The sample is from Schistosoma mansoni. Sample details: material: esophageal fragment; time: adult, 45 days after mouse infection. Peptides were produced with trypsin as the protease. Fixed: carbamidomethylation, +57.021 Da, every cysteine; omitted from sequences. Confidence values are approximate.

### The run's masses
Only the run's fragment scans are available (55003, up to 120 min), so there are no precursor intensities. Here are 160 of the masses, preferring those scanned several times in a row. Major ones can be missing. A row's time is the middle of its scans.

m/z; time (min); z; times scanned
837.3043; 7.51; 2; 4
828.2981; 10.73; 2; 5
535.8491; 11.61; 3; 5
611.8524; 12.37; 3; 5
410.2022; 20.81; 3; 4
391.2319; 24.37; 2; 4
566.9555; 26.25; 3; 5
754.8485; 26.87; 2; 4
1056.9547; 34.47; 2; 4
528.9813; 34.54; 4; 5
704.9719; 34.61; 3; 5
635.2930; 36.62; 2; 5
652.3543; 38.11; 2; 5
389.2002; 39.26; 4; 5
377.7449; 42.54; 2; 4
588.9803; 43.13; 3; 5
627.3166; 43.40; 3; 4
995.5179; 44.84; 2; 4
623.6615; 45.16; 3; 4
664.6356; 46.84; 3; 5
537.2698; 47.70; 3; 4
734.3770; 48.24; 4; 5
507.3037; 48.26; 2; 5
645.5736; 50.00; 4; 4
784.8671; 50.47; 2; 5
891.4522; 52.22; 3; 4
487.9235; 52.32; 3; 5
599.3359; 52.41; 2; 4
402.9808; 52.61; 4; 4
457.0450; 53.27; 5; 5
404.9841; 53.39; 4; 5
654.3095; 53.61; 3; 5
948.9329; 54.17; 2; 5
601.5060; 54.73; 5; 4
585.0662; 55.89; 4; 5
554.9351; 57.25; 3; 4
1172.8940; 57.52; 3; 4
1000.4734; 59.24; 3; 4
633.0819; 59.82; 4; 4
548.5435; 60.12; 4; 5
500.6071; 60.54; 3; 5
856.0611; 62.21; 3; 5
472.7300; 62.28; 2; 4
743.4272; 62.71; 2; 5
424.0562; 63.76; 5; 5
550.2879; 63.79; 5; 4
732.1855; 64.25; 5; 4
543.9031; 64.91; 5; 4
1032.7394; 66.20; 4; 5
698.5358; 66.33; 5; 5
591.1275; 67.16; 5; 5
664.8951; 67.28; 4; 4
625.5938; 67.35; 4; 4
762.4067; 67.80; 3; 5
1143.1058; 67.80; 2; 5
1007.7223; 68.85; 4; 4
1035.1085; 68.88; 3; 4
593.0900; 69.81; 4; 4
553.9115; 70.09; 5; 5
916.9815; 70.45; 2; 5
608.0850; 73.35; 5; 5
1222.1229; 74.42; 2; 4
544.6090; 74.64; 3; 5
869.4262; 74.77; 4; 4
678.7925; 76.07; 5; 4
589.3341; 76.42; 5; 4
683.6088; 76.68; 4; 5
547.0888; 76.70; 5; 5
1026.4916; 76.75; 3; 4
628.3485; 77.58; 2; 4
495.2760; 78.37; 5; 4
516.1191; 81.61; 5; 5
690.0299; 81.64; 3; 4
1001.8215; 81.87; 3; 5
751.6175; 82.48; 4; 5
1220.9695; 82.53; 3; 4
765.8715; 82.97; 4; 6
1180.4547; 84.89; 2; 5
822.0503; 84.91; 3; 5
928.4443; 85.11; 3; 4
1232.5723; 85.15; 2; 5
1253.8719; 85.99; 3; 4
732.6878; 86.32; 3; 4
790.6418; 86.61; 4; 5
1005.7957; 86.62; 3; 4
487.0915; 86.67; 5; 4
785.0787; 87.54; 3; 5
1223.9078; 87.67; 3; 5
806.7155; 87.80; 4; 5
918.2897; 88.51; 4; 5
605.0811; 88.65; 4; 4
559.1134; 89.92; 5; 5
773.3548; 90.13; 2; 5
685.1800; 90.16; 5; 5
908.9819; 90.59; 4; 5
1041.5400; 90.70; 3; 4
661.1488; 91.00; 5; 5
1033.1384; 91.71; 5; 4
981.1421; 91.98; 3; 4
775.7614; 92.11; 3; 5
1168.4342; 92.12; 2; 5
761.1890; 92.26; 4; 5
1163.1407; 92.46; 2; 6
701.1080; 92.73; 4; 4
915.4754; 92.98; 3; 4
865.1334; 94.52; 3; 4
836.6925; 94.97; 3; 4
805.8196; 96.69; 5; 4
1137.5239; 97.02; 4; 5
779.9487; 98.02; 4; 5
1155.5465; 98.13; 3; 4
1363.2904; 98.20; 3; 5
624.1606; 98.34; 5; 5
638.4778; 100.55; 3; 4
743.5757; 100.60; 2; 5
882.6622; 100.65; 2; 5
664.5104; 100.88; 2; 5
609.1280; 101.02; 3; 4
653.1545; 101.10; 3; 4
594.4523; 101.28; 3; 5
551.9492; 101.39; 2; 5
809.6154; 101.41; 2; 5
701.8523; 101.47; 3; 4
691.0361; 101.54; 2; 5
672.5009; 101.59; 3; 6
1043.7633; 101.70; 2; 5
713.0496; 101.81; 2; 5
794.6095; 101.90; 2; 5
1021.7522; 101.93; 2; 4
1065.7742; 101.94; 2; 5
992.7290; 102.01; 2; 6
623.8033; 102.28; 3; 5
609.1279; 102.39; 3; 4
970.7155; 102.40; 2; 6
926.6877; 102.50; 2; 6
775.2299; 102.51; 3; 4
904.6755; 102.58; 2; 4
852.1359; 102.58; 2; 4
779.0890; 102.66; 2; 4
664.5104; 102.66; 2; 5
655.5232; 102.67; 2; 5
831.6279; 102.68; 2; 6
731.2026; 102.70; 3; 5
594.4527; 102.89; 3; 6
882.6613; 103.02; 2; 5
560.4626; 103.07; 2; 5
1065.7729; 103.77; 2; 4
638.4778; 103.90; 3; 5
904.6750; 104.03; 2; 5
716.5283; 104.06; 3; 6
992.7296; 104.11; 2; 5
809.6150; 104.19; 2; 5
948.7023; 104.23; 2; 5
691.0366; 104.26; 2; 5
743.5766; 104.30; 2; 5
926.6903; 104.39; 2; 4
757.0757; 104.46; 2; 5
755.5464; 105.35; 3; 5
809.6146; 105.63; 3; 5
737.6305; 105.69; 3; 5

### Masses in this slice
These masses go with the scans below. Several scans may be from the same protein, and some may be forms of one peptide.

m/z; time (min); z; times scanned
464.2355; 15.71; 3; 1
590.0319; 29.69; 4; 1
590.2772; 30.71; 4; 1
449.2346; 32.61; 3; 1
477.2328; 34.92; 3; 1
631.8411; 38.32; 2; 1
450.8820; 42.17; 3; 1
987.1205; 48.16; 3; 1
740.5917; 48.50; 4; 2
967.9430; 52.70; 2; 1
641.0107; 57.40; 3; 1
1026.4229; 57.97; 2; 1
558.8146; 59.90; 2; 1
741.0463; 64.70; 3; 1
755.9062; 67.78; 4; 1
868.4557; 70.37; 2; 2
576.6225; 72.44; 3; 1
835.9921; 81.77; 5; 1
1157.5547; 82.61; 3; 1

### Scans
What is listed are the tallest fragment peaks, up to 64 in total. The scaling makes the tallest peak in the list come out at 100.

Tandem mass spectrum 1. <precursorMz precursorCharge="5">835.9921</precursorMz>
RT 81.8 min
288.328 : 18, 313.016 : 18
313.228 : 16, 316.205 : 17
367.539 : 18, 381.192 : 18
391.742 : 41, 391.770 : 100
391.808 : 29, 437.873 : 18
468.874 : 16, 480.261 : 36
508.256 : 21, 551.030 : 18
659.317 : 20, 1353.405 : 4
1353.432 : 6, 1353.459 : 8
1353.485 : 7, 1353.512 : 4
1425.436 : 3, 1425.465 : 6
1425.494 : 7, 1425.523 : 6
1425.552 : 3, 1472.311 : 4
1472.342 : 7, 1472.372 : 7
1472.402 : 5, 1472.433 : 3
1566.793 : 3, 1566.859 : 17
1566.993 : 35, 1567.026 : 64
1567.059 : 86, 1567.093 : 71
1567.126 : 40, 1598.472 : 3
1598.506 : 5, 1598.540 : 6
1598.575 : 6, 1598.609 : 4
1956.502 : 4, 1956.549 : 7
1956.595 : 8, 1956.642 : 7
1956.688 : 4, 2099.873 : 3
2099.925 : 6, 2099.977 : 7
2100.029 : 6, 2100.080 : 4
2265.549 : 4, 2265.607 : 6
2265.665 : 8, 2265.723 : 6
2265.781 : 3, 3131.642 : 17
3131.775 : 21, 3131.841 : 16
Leading candidate: no peptide assigned

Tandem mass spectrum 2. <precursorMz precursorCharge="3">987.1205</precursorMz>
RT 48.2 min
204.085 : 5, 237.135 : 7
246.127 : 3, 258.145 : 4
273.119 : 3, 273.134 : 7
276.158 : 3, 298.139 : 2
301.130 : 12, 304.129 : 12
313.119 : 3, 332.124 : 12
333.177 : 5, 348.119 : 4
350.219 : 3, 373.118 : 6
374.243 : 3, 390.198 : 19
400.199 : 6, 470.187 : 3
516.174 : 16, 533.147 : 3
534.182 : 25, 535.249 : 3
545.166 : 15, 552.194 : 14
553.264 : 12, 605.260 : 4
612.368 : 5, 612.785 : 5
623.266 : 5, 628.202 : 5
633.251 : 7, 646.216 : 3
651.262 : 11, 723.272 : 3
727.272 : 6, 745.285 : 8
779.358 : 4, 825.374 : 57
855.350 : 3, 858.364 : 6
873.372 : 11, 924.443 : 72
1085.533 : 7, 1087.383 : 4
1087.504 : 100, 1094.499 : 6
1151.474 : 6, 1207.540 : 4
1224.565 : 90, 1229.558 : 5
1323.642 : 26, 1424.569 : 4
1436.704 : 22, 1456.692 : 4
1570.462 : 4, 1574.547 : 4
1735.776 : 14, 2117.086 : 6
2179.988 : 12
Leading candidate: EGYSDVKPCDGDTVIVHYVGTNYGGEK
Confidence: 0.99
Peak labels: 1087.504 (y10) | 1224.565 (y11) | 924.443 (y9) | 825.374 (y8) | 1323.642 (y12) | 534.182 (b5-H2O) | 1436.704 (y13) | 390.198 (y4) | 545.166 (internal-PCDGD) | 552.194 (b5) | 1735.776 (b16) | 553.264 (y5) | 332.124 (b3-H2O) | 301.130 (internal-HY) | 651.262 (b6) | 237.135 (internal-VH) | 273.134 (internal-HY-CO) | 633.251 (b6-H2O) | 1151.474 (b10) | 373.118 (internal-PCD) | 400.199 (internal-VHY) | 333.177 (y3) | 623.266 (a6) | 612.785 (y11++) | 1424.569 (b13) | 258.145 (y2-H2O) | 779.358 (b7) | 1207.540 (y11-NH3) | 273.119 (internal-GTN) | 350.219 (internal-IVH) | 535.249 (y5-H2O) | 646.216 (internal-PCDGDT) | 276.158 (y2)

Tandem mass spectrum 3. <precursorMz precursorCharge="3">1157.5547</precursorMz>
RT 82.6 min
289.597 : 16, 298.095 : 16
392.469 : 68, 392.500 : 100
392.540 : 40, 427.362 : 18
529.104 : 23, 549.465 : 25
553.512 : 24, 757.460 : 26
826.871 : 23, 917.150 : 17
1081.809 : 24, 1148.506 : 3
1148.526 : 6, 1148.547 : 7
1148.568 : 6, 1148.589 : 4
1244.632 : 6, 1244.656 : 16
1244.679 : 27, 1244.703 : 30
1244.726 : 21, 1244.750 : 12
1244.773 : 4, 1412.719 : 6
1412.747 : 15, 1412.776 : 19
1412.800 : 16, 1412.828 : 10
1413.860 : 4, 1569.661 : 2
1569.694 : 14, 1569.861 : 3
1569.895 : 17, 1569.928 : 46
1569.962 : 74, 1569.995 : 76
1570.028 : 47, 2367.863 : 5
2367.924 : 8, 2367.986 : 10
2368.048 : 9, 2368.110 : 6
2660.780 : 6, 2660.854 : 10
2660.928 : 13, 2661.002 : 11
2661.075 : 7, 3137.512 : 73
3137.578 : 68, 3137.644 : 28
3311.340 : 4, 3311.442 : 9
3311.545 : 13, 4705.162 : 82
Leading candidate: none found

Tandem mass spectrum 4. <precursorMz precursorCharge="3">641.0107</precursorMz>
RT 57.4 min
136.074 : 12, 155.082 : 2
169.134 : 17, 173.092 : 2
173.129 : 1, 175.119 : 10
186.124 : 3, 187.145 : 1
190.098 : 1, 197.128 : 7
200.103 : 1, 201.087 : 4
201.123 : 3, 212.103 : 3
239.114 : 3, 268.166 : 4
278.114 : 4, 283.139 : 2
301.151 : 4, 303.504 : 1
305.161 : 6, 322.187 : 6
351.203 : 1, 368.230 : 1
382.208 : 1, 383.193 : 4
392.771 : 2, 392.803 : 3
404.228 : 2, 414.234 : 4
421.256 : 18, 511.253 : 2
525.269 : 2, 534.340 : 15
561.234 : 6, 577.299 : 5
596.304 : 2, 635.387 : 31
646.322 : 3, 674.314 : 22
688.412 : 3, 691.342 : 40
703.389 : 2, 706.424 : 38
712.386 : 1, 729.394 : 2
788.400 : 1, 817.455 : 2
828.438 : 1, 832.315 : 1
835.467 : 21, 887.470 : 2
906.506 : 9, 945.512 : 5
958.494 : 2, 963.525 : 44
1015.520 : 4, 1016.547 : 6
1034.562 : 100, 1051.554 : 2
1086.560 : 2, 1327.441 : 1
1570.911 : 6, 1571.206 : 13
Leading candidate: GKDIYNPVAGAEATIVFR
Confidence: 0.99
Peak labels: 1034.562 (y10) | 963.525 (y9) | 691.342 (b6) | 706.424 (y6) | 635.387 (y5) | 674.314 (b6-NH3) | 835.467 (y7) | 421.256 (y3) | 169.134 (internal-PV-CO) | 534.340 (y4) | 136.074 (immonium Y) | 175.119 (y1) | 906.506 (y8) | 197.128 (internal-PV) | 322.187 (y2) | 1016.547 (y10-H2O) | 305.161 (y2-NH3) | 945.512 (y9-H2O) | 577.299 (b5) | 201.087 (internal-AE) | 1015.520 (b10) | 414.234 (b4) | 278.114 (internal-YN) | 301.151 (b3) | 268.166 (internal-PVA) | 212.103 (internal-NP) | 688.412 (y6-H2O) | 186.124 (b2) | 958.494 (b9) | 1086.560 (b11) | 887.470 (b8) | 817.455 (y7-H2O) | 155.082 (internal-AT-H2O) | 525.269 (internal-PVAGAE) | 283.139 (b3-H2O) | 404.228 (y3-NH3) | 173.092 (internal-AT) | 788.400 (b7) | 200.103 (internal-AGA) | 382.208 (internal-NPVA)

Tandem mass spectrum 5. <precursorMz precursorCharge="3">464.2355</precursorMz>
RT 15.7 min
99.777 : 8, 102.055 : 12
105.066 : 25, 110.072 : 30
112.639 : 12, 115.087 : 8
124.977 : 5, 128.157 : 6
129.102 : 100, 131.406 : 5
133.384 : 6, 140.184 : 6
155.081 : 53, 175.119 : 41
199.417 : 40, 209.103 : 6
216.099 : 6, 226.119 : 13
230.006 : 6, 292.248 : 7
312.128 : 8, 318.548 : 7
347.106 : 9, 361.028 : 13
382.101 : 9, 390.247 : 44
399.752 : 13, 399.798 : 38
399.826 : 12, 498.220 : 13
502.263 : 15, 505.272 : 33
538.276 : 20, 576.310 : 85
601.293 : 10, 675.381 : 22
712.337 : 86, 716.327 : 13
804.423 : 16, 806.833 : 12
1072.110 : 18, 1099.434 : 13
Leading candidate: DKNSAAEVADKSR
Confidence: 0.95
Peak labels: 576.310 (y5) | 390.247 (y3) | 175.119 (y1) | 505.272 (y4) | 675.381 (y6) | 804.423 (y7) | 716.327 (b7) | 226.119 (b2-H2O) | 102.055 (immonium E)

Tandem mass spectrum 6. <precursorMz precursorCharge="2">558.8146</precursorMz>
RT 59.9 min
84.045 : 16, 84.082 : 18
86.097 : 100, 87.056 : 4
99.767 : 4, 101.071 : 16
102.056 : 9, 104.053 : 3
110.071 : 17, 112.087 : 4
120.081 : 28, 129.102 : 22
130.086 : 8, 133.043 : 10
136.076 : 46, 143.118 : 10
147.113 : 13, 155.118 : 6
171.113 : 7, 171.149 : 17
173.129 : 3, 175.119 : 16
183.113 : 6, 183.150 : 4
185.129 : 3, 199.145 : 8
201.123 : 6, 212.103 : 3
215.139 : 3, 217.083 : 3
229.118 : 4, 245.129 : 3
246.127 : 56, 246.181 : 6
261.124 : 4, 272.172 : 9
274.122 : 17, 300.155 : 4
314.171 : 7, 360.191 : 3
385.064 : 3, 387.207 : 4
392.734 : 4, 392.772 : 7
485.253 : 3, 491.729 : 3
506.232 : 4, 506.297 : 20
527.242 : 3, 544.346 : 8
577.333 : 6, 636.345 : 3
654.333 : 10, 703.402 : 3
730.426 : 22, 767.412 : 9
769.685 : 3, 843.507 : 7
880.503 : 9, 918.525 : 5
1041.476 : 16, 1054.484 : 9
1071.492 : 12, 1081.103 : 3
Leading candidate: CLIWGLQVK
Confidence: 0.99
Peak labels: 86.097 (immonium L/I) | 246.127 (a2) | 129.102 (y1-H2O) | 730.426 (y6) | 84.082 (immonium K-NH3) | 274.122 (b2) | 84.045 (immonium Q-NH3) | 101.071 (immonium Q) | 147.113 (y1) | 133.043 (a1) | 130.086 (y1-NH3) | 544.346 (y5) | 843.507 (y7) | 246.181 (y2) | 387.207 (b3) | 485.253 (internal-WGLQ)
Probable second peptide in the scan: VVDLLAPYVK, 2+, precursor 558.84. Ions: 199.145 (b2) | 314.171 (b3) | 506.297 (y4) | 577.333 (y5) | 918.525 (y8)

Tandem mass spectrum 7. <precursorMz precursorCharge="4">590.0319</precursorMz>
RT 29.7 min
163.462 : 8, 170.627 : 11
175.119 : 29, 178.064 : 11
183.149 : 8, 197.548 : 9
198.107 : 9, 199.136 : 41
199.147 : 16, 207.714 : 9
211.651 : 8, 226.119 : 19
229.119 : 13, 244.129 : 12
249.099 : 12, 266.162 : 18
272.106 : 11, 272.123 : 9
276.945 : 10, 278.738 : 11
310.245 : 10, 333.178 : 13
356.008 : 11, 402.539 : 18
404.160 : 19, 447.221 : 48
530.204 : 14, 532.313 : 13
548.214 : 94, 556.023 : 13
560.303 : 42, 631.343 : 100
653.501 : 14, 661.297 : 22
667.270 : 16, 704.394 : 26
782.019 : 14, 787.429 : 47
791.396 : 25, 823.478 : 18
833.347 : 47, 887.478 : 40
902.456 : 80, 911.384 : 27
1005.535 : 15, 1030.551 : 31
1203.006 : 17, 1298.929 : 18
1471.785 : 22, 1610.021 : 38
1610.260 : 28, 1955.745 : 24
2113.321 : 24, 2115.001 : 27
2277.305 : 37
Leading candidate: CKDSGLDGVEEHKDGVALNGEK
Confidence: 0.99
Peak labels: 631.343 (y6) | 548.214 (b5) | 902.456 (y9) | 447.221 (y4) | 833.347 (b8) | 787.429 (y8) | 560.303 (y5) | 1030.551 (y10) | 791.396 (y15++) | 661.297 (b6) | 404.160 (b3) | 266.162 (internal-HK) | 530.204 (b5-H2O) | 333.178 (y3) | 229.119 (internal-LD) | 244.129 (internal-KD) | 272.106 (b2-NH3) | 272.123 (internal-DGV)

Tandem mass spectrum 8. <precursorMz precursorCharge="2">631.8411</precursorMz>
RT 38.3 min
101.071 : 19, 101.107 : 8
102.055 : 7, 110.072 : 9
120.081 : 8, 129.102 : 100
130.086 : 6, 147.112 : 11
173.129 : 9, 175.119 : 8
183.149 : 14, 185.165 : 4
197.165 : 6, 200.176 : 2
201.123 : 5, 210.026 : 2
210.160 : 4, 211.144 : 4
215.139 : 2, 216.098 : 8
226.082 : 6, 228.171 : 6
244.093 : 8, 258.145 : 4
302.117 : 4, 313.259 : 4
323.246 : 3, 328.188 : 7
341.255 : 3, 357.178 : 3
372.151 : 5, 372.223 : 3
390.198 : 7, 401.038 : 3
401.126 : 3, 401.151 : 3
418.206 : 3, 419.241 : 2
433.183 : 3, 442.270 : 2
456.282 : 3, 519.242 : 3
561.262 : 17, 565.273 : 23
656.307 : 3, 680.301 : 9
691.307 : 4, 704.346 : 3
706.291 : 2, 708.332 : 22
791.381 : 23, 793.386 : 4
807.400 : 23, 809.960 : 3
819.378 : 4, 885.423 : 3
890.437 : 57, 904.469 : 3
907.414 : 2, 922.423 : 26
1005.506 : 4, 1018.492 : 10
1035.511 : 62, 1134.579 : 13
Leading candidate: KVLDVFGNNEK
Confidence: 0.99
Peak labels: 129.102 (y1-H2O) | 1035.511 (y9) | 922.423 (y8) | 807.400 (y7) | 708.332 (y6) | 561.262 (y5) | 1134.579 (y10) | 147.112 (y1) | 1018.492 (y9-NH3) | 120.081 (immonium F) | 101.107 (a1) | 328.188 (internal-VLD) | 102.055 (immonium E) | 390.198 (y3) | 228.171 (b2) | 130.086 (y1-NH3) | 210.160 (b2-H2O) | 691.307 (y6-NH3) | 258.145 (y2-H2O) | 211.144 (b2-NH3) | 313.259 (a3) | 341.255 (b3) | 418.206 (internal-VFGN) | 323.246 (b3-H2O) | 456.282 (b4) | 433.183 (internal-FGNN) | 200.176 (a2)

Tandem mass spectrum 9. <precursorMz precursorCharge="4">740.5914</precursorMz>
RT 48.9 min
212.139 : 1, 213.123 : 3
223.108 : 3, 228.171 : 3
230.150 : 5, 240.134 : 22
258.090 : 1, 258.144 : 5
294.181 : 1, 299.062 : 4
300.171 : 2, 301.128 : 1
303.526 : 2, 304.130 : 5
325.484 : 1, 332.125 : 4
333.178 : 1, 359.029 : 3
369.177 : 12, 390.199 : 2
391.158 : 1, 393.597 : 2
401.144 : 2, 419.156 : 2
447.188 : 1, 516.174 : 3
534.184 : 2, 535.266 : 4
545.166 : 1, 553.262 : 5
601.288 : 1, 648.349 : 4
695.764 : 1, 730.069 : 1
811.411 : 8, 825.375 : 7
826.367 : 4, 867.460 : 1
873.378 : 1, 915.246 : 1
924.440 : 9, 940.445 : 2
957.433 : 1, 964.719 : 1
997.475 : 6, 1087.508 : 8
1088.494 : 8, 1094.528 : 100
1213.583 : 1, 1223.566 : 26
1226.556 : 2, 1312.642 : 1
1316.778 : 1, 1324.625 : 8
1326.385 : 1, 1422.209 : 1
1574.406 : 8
The same neutral mass as scan 2, at another charge. The peaks in common include that scan's y3, y4, y5, y8, y9 and y10.
Leading candidate: EGYSDVKPCDGDTVIVHYVGTNYGGEK
Confidence: 0.60
Peak labels: 924.440 (y9) | 1087.508 (y10) | 825.375 (y8) | 258.144 (y2-H2O) | 553.262 (y5) | 332.125 (b3-H2O) | 390.199 (y4) | 419.156 (b4-H2O) | 534.184 (b5-H2O) | 333.178 (y3)

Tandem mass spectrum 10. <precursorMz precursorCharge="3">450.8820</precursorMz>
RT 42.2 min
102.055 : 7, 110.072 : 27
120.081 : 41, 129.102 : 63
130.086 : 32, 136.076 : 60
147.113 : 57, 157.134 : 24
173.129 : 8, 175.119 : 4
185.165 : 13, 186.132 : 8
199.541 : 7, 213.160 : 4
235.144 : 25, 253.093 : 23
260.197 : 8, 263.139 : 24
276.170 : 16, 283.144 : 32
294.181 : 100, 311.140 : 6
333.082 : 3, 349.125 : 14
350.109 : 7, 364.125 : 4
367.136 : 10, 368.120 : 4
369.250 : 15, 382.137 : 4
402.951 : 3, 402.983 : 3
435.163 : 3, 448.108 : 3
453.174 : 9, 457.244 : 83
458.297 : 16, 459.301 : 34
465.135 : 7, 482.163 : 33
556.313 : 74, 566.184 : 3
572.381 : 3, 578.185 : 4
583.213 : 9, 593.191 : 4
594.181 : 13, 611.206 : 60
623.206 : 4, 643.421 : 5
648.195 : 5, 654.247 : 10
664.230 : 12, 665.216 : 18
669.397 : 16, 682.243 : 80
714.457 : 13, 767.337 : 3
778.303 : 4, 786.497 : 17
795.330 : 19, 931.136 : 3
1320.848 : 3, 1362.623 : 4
Leading candidate: NDHDEALVYFK
Confidence: 0.99
Peak labels: 294.181 (y2) | 457.244 (y3) | 682.243 (b6) | 556.313 (y4) | 129.102 (y1-H2O) | 136.076 (immonium Y) | 611.206 (b5) | 147.113 (y1) | 120.081 (immonium F) | 482.163 (b4) | 130.086 (y1-NH3) | 283.144 (internal-YF-CO) | 110.072 (immonium H) | 235.144 (internal-VY-CO) | 263.139 (internal-VY) | 253.093 (internal-DH) | 795.330 (b7) | 665.216 (b6-NH3) | 669.397 (y5) | 276.170 (y2-H2O) | 349.125 (b3-H2O) | 594.181 (b5-NH3) | 185.165 (internal-LV-CO) | 664.230 (b6-H2O) | 367.136 (b3) | 654.247 (a6) | 453.174 (internal-HDEA) | 583.213 (a5) | 465.135 (b4-NH3) | 350.109 (b3-NH3) | 102.055 (immonium E) | 311.140 (internal-YF) | 213.160 (internal-LV) | 382.137 (internal-HDE) | 364.125 (internal-HDE-H2O) | 593.191 (b5-H2O) | 368.120 (internal-DHD) | 778.303 (b7-NH3) | 767.337 (a7)

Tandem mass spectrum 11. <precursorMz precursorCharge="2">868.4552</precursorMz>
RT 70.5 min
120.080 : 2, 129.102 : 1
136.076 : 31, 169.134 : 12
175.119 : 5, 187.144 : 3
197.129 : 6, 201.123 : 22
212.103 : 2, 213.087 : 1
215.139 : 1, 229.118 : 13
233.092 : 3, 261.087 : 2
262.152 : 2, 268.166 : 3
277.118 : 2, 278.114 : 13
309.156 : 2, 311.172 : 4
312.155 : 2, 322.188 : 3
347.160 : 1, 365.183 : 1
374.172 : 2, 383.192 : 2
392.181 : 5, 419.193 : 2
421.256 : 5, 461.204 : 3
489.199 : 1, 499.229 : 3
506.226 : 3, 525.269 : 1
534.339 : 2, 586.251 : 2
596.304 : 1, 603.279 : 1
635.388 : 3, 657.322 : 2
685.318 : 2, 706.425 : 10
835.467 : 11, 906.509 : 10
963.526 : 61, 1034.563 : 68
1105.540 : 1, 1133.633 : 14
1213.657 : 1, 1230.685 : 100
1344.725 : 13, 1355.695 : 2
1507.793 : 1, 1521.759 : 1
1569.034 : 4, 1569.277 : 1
Relative to scan 4, this peptide measures about 185.11 Da lighter. The peaks in common include that scan's y3, y4, y5, y6, y7, y8, y9 and y10. Moved by the same mass: scan 4's b4 to 229.118 (b2 here), b5 to 392.181 (b3 here), b6 to 506.226 (b4 here), b7 to 603.279 (b5 here).
Leading candidate: DIYNPVAGAEATIVFR
Confidence: 0.99
Peak labels: 1230.685 (y12) | 1034.563 (y10) | 963.526 (y9) | 136.076 (immonium Y) | 201.123 (a2) | 1133.633 (y11) | 1344.725 (y13) | 278.114 (internal-YN) | 229.118 (b2) | 169.134 (internal-PV-CO) | 835.467 (y7) | 706.425 (y6) | 906.509 (y8) | 197.129 (internal-PV) | 392.181 (b3) | 175.119 (y1) | 421.256 (y3) | 311.172 (internal-NPV) | 635.388 (y5) | 322.188 (y2) | 187.144 (internal-TI-CO) | 268.166 (internal-PVA) | 506.226 (b4) | 534.339 (y4) | 374.172 (b3-H2O) | 212.103 (internal-NP) | 685.318 (b6-NH3) | 120.080 (immonium F) | 586.251 (b5-NH3) | 1507.793 (y14) | 215.139 (internal-TI) | 489.199 (b4-NH3) | 525.269 (internal-PVAGAE) | 603.279 (b5) | 1213.657 (y12-NH3)

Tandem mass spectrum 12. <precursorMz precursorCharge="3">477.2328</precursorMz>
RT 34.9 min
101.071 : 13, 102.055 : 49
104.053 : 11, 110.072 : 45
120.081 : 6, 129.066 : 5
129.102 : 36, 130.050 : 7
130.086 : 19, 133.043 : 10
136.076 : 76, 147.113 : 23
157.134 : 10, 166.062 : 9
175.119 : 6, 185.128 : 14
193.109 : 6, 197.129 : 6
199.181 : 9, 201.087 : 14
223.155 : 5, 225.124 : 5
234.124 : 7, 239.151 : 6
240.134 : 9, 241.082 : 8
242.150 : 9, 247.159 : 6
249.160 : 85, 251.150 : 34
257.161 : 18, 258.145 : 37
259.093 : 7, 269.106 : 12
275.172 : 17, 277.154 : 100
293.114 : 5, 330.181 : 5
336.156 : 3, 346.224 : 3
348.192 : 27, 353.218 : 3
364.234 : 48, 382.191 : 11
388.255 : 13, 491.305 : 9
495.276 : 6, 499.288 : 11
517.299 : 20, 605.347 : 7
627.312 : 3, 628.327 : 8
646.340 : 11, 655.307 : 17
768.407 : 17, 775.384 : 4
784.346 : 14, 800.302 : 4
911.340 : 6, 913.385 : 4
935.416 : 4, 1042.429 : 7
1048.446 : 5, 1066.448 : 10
Leading candidate: LLHMCEEEIQK
Confidence: 0.95
Peak labels: 102.055 (immonium E) | 364.234 (b3) | 110.072 (immonium H) | 258.145 (y2-NH3) | 129.102 (y1-H2O) | 147.113 (y1) | 517.299 (y4) | 130.086 (y1-NH3) | 257.161 (y2-H2O) | 655.307 (b5) | 275.172 (y2) | 784.346 (b6) | 101.071 (immonium Q) | 388.255 (y3) | 382.191 (internal-LHM) | 104.053 (immonium M) | 646.340 (y5) | 499.288 (y4-H2O) | 133.043 (immonium C(cam)) | 1066.448 (y8) | 199.181 (a2) | 628.327 (y5-H2O) | 1042.429 (b8) | 495.276 (b4) | 1048.446 (y8-H2O) | 913.385 (b7) | 935.416 (y7) | 775.384 (y6) | 346.224 (b3-H2O) | 627.312 (a5)

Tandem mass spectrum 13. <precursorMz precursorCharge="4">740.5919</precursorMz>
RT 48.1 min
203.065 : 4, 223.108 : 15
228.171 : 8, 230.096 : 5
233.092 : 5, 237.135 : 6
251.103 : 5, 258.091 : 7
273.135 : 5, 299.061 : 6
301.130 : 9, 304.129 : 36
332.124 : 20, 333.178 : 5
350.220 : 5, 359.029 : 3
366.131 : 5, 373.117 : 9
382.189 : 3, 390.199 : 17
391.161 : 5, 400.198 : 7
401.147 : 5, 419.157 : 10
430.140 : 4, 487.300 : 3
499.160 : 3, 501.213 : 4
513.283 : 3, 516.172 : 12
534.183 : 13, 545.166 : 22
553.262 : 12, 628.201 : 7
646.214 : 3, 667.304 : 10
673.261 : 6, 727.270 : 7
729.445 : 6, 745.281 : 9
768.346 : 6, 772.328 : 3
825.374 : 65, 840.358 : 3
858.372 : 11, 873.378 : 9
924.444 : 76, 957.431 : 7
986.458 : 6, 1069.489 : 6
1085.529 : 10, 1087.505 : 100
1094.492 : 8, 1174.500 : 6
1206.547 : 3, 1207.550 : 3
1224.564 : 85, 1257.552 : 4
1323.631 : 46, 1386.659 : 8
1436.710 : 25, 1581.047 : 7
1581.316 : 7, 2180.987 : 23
The same neutral mass as scan 2, in a different charge state and at about the same time. The peaks in common include that scan's y4, y5, y8, y9, y10, y11, y12 and y13.
Leading candidate: EGYSDVKPCDGDTVIVHYVGTNYGGEK
Confidence: 0.90
Peak labels: 1087.505 (y10) | 1224.564 (y11) | 924.444 (y9) | 825.374 (y8) | 1323.631 (y12) | 1436.710 (y13) | 2180.987 (y20) | 545.166 (internal-PCDGD) | 332.124 (b3-H2O) | 390.199 (y4) | 223.108 (internal-YS-CO) | 534.183 (b5-H2O) | 553.262 (y5) | 419.157 (b4-H2O) | 667.304 (y6) | 373.117 (internal-PCD) | 301.130 (internal-HY) | 228.171 (internal-VK) | 258.091 (internal-PC) | 400.198 (internal-VHY) | 1069.489 (y10-H2O) | 768.346 (y7) | 237.135 (internal-VH) | 366.131 (internal-YSD) | 233.092 (internal-YS-H2O) | 273.135 (internal-HY-CO) | 230.096 (internal-PC-CO) | 333.178 (y3) | 350.220 (internal-IVH) | 251.103 (internal-YS) | 203.065 (internal-SD) | 501.213 (internal-KPCD) | 430.140 (internal-PCDG) | 513.283 (internal-IVHY) | 646.214 (internal-PCDGDT) | 1207.550 (y11-H2O isotope) | 1206.547 (y11-H2O)

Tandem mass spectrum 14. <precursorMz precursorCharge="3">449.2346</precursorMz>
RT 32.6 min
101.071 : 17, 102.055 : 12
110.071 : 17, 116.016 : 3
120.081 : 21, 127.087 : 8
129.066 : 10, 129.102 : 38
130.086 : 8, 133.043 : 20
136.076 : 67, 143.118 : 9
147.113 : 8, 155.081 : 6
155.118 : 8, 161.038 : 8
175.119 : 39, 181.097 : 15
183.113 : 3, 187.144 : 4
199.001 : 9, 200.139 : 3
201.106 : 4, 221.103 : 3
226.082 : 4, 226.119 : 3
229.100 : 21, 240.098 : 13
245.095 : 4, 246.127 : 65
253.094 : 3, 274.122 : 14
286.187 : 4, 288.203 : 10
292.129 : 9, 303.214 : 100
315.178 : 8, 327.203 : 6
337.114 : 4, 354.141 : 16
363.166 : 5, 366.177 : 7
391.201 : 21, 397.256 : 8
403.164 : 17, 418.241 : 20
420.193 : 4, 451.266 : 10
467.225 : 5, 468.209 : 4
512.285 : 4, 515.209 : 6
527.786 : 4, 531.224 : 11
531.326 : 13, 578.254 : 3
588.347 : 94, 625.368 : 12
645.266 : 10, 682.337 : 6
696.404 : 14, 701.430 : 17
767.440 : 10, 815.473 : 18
Leading candidate: CLEQNLGIDKR
Confidence: 0.99
Peak labels: 303.214 (y2) | 588.347 (y5) | 246.127 (a2) | 175.119 (y1) | 133.043 (a1) | 418.241 (y3) | 815.473 (y7) | 701.430 (y6) | 101.071 (immonium Q) | 403.164 (b3) | 274.122 (b2) | 531.326 (y4) | 102.055 (immonium E) | 531.224 (b4) | 645.266 (b5) | 286.187 (y2-NH3) | 527.786 (y9-H2O++)

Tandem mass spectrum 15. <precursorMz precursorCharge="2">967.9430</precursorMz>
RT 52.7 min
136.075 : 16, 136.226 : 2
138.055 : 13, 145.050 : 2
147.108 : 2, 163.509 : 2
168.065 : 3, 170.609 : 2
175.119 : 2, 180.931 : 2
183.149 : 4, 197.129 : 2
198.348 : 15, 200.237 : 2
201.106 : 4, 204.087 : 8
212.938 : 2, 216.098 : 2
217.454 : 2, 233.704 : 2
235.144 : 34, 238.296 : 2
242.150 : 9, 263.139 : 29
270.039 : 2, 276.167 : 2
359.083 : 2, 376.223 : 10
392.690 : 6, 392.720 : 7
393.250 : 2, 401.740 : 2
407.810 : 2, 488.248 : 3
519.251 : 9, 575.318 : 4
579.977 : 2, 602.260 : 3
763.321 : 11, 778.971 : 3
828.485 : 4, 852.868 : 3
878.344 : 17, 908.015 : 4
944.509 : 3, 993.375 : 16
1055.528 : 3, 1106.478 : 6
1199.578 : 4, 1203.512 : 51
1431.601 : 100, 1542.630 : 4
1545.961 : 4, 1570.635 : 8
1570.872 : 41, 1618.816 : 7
Leading candidate: YVLQPMPIDDEDNETR
Confidence: 0.99
Peak labels: 1431.601 (y12) | 1203.512 (y10) | 235.144 (a2) | 263.139 (b2) | 878.344 (y7) | 993.375 (y8) | 136.075 (immonium Y) | 763.321 (y6) | 376.223 (b3) | 519.251 (y4) | 242.150 (internal-LQ) | 1542.630 (y13-NH3) | 602.260 (y10++) | 276.167 (y2) | 175.119 (y1)

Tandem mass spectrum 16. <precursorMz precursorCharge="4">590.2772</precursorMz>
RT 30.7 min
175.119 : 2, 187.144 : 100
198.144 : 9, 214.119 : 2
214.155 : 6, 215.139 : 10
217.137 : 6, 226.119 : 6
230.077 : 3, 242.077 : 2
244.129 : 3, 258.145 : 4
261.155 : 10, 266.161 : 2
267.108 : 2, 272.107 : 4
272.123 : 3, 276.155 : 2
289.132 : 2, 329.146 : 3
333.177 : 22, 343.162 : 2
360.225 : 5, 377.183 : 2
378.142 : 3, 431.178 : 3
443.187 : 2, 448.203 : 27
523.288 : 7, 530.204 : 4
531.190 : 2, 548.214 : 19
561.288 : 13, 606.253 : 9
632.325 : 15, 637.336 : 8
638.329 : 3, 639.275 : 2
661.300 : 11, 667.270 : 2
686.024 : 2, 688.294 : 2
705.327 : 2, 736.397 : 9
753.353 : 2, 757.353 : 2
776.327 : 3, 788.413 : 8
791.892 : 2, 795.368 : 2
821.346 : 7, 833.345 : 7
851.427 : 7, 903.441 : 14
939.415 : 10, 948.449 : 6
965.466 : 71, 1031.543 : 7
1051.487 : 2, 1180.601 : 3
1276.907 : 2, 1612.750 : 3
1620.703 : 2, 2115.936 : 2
Against scan 7, this peptide measures about 0.98 Da heavier. Shared peaks include scan 7's b5, b6, b8 and y3. Shifted by that mass: scan 7's y4 to 448.203, y5 to 561.288, y6 to 632.325, y8 to 788.413, y9 to 903.441.
Leading candidate: CKDSGLDGVEEHKDGVALN[Deamidated]GEK
Confidence: 0.99
Peak labels: 448.203 (y4) | 333.177 (y3) | 548.214 (b5) | 632.325 (y6) | 903.441 (y9) | 561.288 (y5) | 661.300 (b6) | 788.413 (y8) | 833.345 (b8) | 1031.543 (y10) | 272.107 (b2-NH3) | 530.204 (b5-H2O) | 258.145 (y2-H2O) | 776.327 (b7) | 272.123 (internal-DGV) | 431.178 (y4-NH3) | 343.162 (internal-GLDG) | 443.187 (b12+++) | 705.327 (y13-NH3++) | 289.132 (b2) | 276.155 (y2) | 791.892 (y15++) | 531.190 (b5-NH3)

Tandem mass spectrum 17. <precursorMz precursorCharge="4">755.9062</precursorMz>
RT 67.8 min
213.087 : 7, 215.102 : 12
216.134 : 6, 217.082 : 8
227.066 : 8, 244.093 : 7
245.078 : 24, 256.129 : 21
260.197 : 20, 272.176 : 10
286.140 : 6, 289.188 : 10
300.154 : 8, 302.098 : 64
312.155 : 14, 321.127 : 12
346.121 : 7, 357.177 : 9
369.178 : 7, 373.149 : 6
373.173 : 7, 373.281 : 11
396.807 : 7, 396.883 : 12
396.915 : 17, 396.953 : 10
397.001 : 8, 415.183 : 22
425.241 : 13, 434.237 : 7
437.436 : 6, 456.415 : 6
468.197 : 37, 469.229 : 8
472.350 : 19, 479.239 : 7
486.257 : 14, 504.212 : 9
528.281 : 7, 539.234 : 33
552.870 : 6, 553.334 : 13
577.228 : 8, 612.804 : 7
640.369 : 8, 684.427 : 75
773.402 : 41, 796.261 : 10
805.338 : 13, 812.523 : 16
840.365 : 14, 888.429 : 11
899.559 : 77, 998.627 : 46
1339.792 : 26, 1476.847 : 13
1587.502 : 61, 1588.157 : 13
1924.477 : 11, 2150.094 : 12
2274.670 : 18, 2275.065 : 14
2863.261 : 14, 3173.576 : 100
Leading candidate: LGEDVSSVTDEWILHNNLVSKPDVLIK
Confidence: 0.90
Peak labels: 899.559 (y8) | 684.427 (y6) | 302.098 (internal-GED) | 998.627 (y9) | 1339.792 (y12) | 415.183 (b4) | 260.197 (y2) | 472.350 (y4) | 812.523 (y7) | 312.155 (internal-PDV) | 425.241 (internal-PDVL) | 1476.847 (y13) | 373.281 (y3) | 888.429 (b9) | 300.154 (b3) | 346.121 (internal-TDE) | 479.239 (internal-LHNN)

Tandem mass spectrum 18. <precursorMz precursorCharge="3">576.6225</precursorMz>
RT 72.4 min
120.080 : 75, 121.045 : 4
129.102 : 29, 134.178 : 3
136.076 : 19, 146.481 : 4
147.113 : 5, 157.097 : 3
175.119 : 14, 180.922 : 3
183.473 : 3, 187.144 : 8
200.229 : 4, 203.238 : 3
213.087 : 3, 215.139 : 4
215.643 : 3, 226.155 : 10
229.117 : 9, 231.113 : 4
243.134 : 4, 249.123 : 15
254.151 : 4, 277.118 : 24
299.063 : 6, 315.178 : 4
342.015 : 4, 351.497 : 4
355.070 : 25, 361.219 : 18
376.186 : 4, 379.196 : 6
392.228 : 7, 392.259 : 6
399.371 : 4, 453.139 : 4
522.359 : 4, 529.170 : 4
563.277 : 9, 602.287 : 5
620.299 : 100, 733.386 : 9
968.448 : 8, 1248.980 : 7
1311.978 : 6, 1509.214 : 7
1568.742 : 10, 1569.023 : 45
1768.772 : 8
Leading candidate: FEVELFETLGSDVSR
Confidence: 0.99
Peak labels: 620.299 (y6) | 120.080 (immonium F) | 277.118 (b2) | 361.219 (y3) | 249.123 (a2) | 175.119 (y1) | 733.386 (y7) | 563.277 (y5) | 229.117 (internal-EV) | 187.144 (internal-TL-CO) | 602.287 (y6-H2O) | 243.134 (internal-EL) | 376.186 (b3) | 215.139 (internal-TL)

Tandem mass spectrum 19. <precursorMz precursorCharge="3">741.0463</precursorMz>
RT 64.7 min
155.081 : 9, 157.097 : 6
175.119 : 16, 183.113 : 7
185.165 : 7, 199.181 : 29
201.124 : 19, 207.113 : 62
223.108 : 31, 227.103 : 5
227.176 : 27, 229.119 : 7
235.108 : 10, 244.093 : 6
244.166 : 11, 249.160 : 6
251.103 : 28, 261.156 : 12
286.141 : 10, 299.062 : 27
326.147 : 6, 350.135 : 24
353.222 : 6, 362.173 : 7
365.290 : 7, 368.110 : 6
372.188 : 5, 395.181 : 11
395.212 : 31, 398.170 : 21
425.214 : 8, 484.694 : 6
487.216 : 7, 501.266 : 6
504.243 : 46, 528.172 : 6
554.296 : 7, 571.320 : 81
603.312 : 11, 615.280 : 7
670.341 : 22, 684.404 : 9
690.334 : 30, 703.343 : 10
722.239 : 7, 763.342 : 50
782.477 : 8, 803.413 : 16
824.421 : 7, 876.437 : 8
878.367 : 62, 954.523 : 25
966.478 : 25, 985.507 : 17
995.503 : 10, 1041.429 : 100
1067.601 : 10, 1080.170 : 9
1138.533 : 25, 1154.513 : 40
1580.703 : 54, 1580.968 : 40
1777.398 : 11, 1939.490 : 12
Leading candidate: ILLAQSGVDGIIYDCVNENK
Confidence: 0.99
Peak labels: 1041.429 (y8) | 878.367 (y7) | 763.342 (y6) | 504.243 (y4) | 1154.513 (y9) | 199.181 (a2) | 227.176 (b2) | 954.523 (b10) | 261.156 (y2) | 603.312 (y5) | 1067.601 (b11) | 286.141 (internal-DGI) | 782.477 (b8) | 487.216 (y4-NH3) | 372.188 (y3-H2O)

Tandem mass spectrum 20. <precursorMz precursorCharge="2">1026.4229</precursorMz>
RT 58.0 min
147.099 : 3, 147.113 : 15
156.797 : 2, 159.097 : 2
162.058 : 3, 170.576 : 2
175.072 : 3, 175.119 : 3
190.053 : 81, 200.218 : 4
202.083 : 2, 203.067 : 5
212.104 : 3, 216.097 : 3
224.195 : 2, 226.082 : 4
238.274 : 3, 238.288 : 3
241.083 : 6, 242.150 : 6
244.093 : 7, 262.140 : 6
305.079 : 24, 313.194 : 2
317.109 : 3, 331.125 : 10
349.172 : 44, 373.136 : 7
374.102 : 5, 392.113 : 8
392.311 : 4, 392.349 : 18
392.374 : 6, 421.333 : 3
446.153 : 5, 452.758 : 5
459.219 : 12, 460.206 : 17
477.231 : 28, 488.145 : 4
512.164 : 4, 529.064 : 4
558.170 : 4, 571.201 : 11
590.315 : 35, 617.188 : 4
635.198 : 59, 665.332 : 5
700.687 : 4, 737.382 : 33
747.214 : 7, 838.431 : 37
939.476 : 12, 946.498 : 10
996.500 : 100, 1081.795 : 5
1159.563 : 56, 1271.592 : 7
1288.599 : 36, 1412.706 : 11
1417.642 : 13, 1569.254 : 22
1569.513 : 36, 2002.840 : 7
Leading candidate: [Acetyl]-M[Oxidation]DSNEEEYGTTFLQSDK
Confidence: 0.99
Peak labels: 996.500 (y9) | 190.053 (b1) | 635.198 (b5) | 1159.563 (y10) | 349.172 (y3) | 838.431 (y7) | 1288.599 (y11) | 590.315 (y5) | 737.382 (y6) | 477.231 (y4) | 305.079 (b2) | 460.206 (y4-NH3) | 147.113 (y1) | 1417.642 (y12) | 939.476 (y8) | 459.219 (y4-H2O) | 571.201 (b5-CH4SO) | 331.125 (internal-SNE) | 392.113 (b3) | 244.093 (internal-NE) | 373.136 (internal-NEE) | 747.214 (b6-NH3) | 262.140 (y2) | 241.083 (b2-CH4SO) | 242.150 (internal-LQ) | 446.153 (internal-DSNE) | 374.102 (b3-H2O) | 203.067 (internal-DS) | 226.082 (internal-NE-H2O) | 617.188 (b5-H2O) | 488.145 (b4-H2O) | 317.109 (internal-DSN) | 216.097 (internal-QS) | 175.072 (internal-DS-CO) | 162.058 (a1) | 202.083 (internal-SN)

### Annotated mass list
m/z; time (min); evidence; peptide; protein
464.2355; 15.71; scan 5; DKNSAAEVADKSR; peptidylprolyl isomerase (G4VD59)
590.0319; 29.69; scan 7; CKDSGLDGVEEHKDGVALNGEK; peptidylprolyl isomerase (G4VD59)
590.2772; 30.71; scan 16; CKDSGLDGVEEHKDGVALN[Deamidated]GEK; peptidylprolyl isomerase (G4VD59)
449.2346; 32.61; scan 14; CLEQNLGIDKR; Amino acid transporter (A0A3Q0KCR1)
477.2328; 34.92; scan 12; LLHMCEEEIQK; peptidylprolyl isomerase (G4VD59)
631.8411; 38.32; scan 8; KVLDVFGNNEK; peptidylprolyl isomerase (G4VD59)
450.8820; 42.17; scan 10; NDHDEALVYFK; peptidylprolyl isomerase (G4VD59)
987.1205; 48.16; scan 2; EGYSDVKPCDGDTVIVHYVGTNYGGEK; peptidylprolyl isomerase (G4VD59)
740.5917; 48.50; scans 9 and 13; EGYSDVKPCDGDTVIVHYVGTNYGGEK; peptidylprolyl isomerase (G4VD59)
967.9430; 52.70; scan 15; YVLQPMPIDDEDNETR; Glycerophosphocholine phosphodiesterase (A0A3Q0KRM7)
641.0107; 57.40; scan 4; GKDIYNPVAGAEATIVFR; peptidylprolyl isomerase (G4VD59)
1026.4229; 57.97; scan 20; [Acetyl]-M[Oxidation]DSNEEEYGTTFLQSDK; Amino acid transporter (A0A3Q0KCR1)
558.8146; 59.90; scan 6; CLIWGLQVK; ATP citrate synthase (A0A5K4FAY3)
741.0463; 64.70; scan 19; ILLAQSGVDGIIYDCVNENK; Glycerophosphocholine phosphodiesterase (A0A3Q0KRM7)
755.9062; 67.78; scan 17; LGEDVSSVTDEWILHNNLVSKPDVLIK; ATP citrate synthase (A0A5K4FAY3)
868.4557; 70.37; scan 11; DIYNPVAGAEATIVFR; peptidylprolyl isomerase (G4VD59)
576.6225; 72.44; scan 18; FEVELFETLGSDVSR; peptidylprolyl isomerase (G4VD59)
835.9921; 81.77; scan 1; not assigned; -
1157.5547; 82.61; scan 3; not assigned; -

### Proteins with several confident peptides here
- Scans 2, 4, 5, 7, 8, 10, 11, 12, 13, 16 and 18: 9 peptides of peptidylprolyl isomerase (G4VD59). These scans cover residues 41-67, 126-140, 154-171, 217-229, 332-342, 355-365, 380-390 and 406-427 of its 430 residues. Scan 9 may belong here too.
- Scans 6 and 17: 2 peptides of ATP citrate synthase (A0A5K4FAY3). These scans cover residues 34-60 and 563-571 of its 1211 residues.
- Scans 14 and 20: 2 peptides of Amino acid transporter (A0A3Q0KCR1). These scans cover residues 1-17 and 383-393 of its 590 residues.
- Scans 15 and 19: 2 peptides of Glycerophosphocholine phosphodiesterase (A0A3Q0KRM7). These scans cover residues 200-215 and 673-692 of its 898 residues.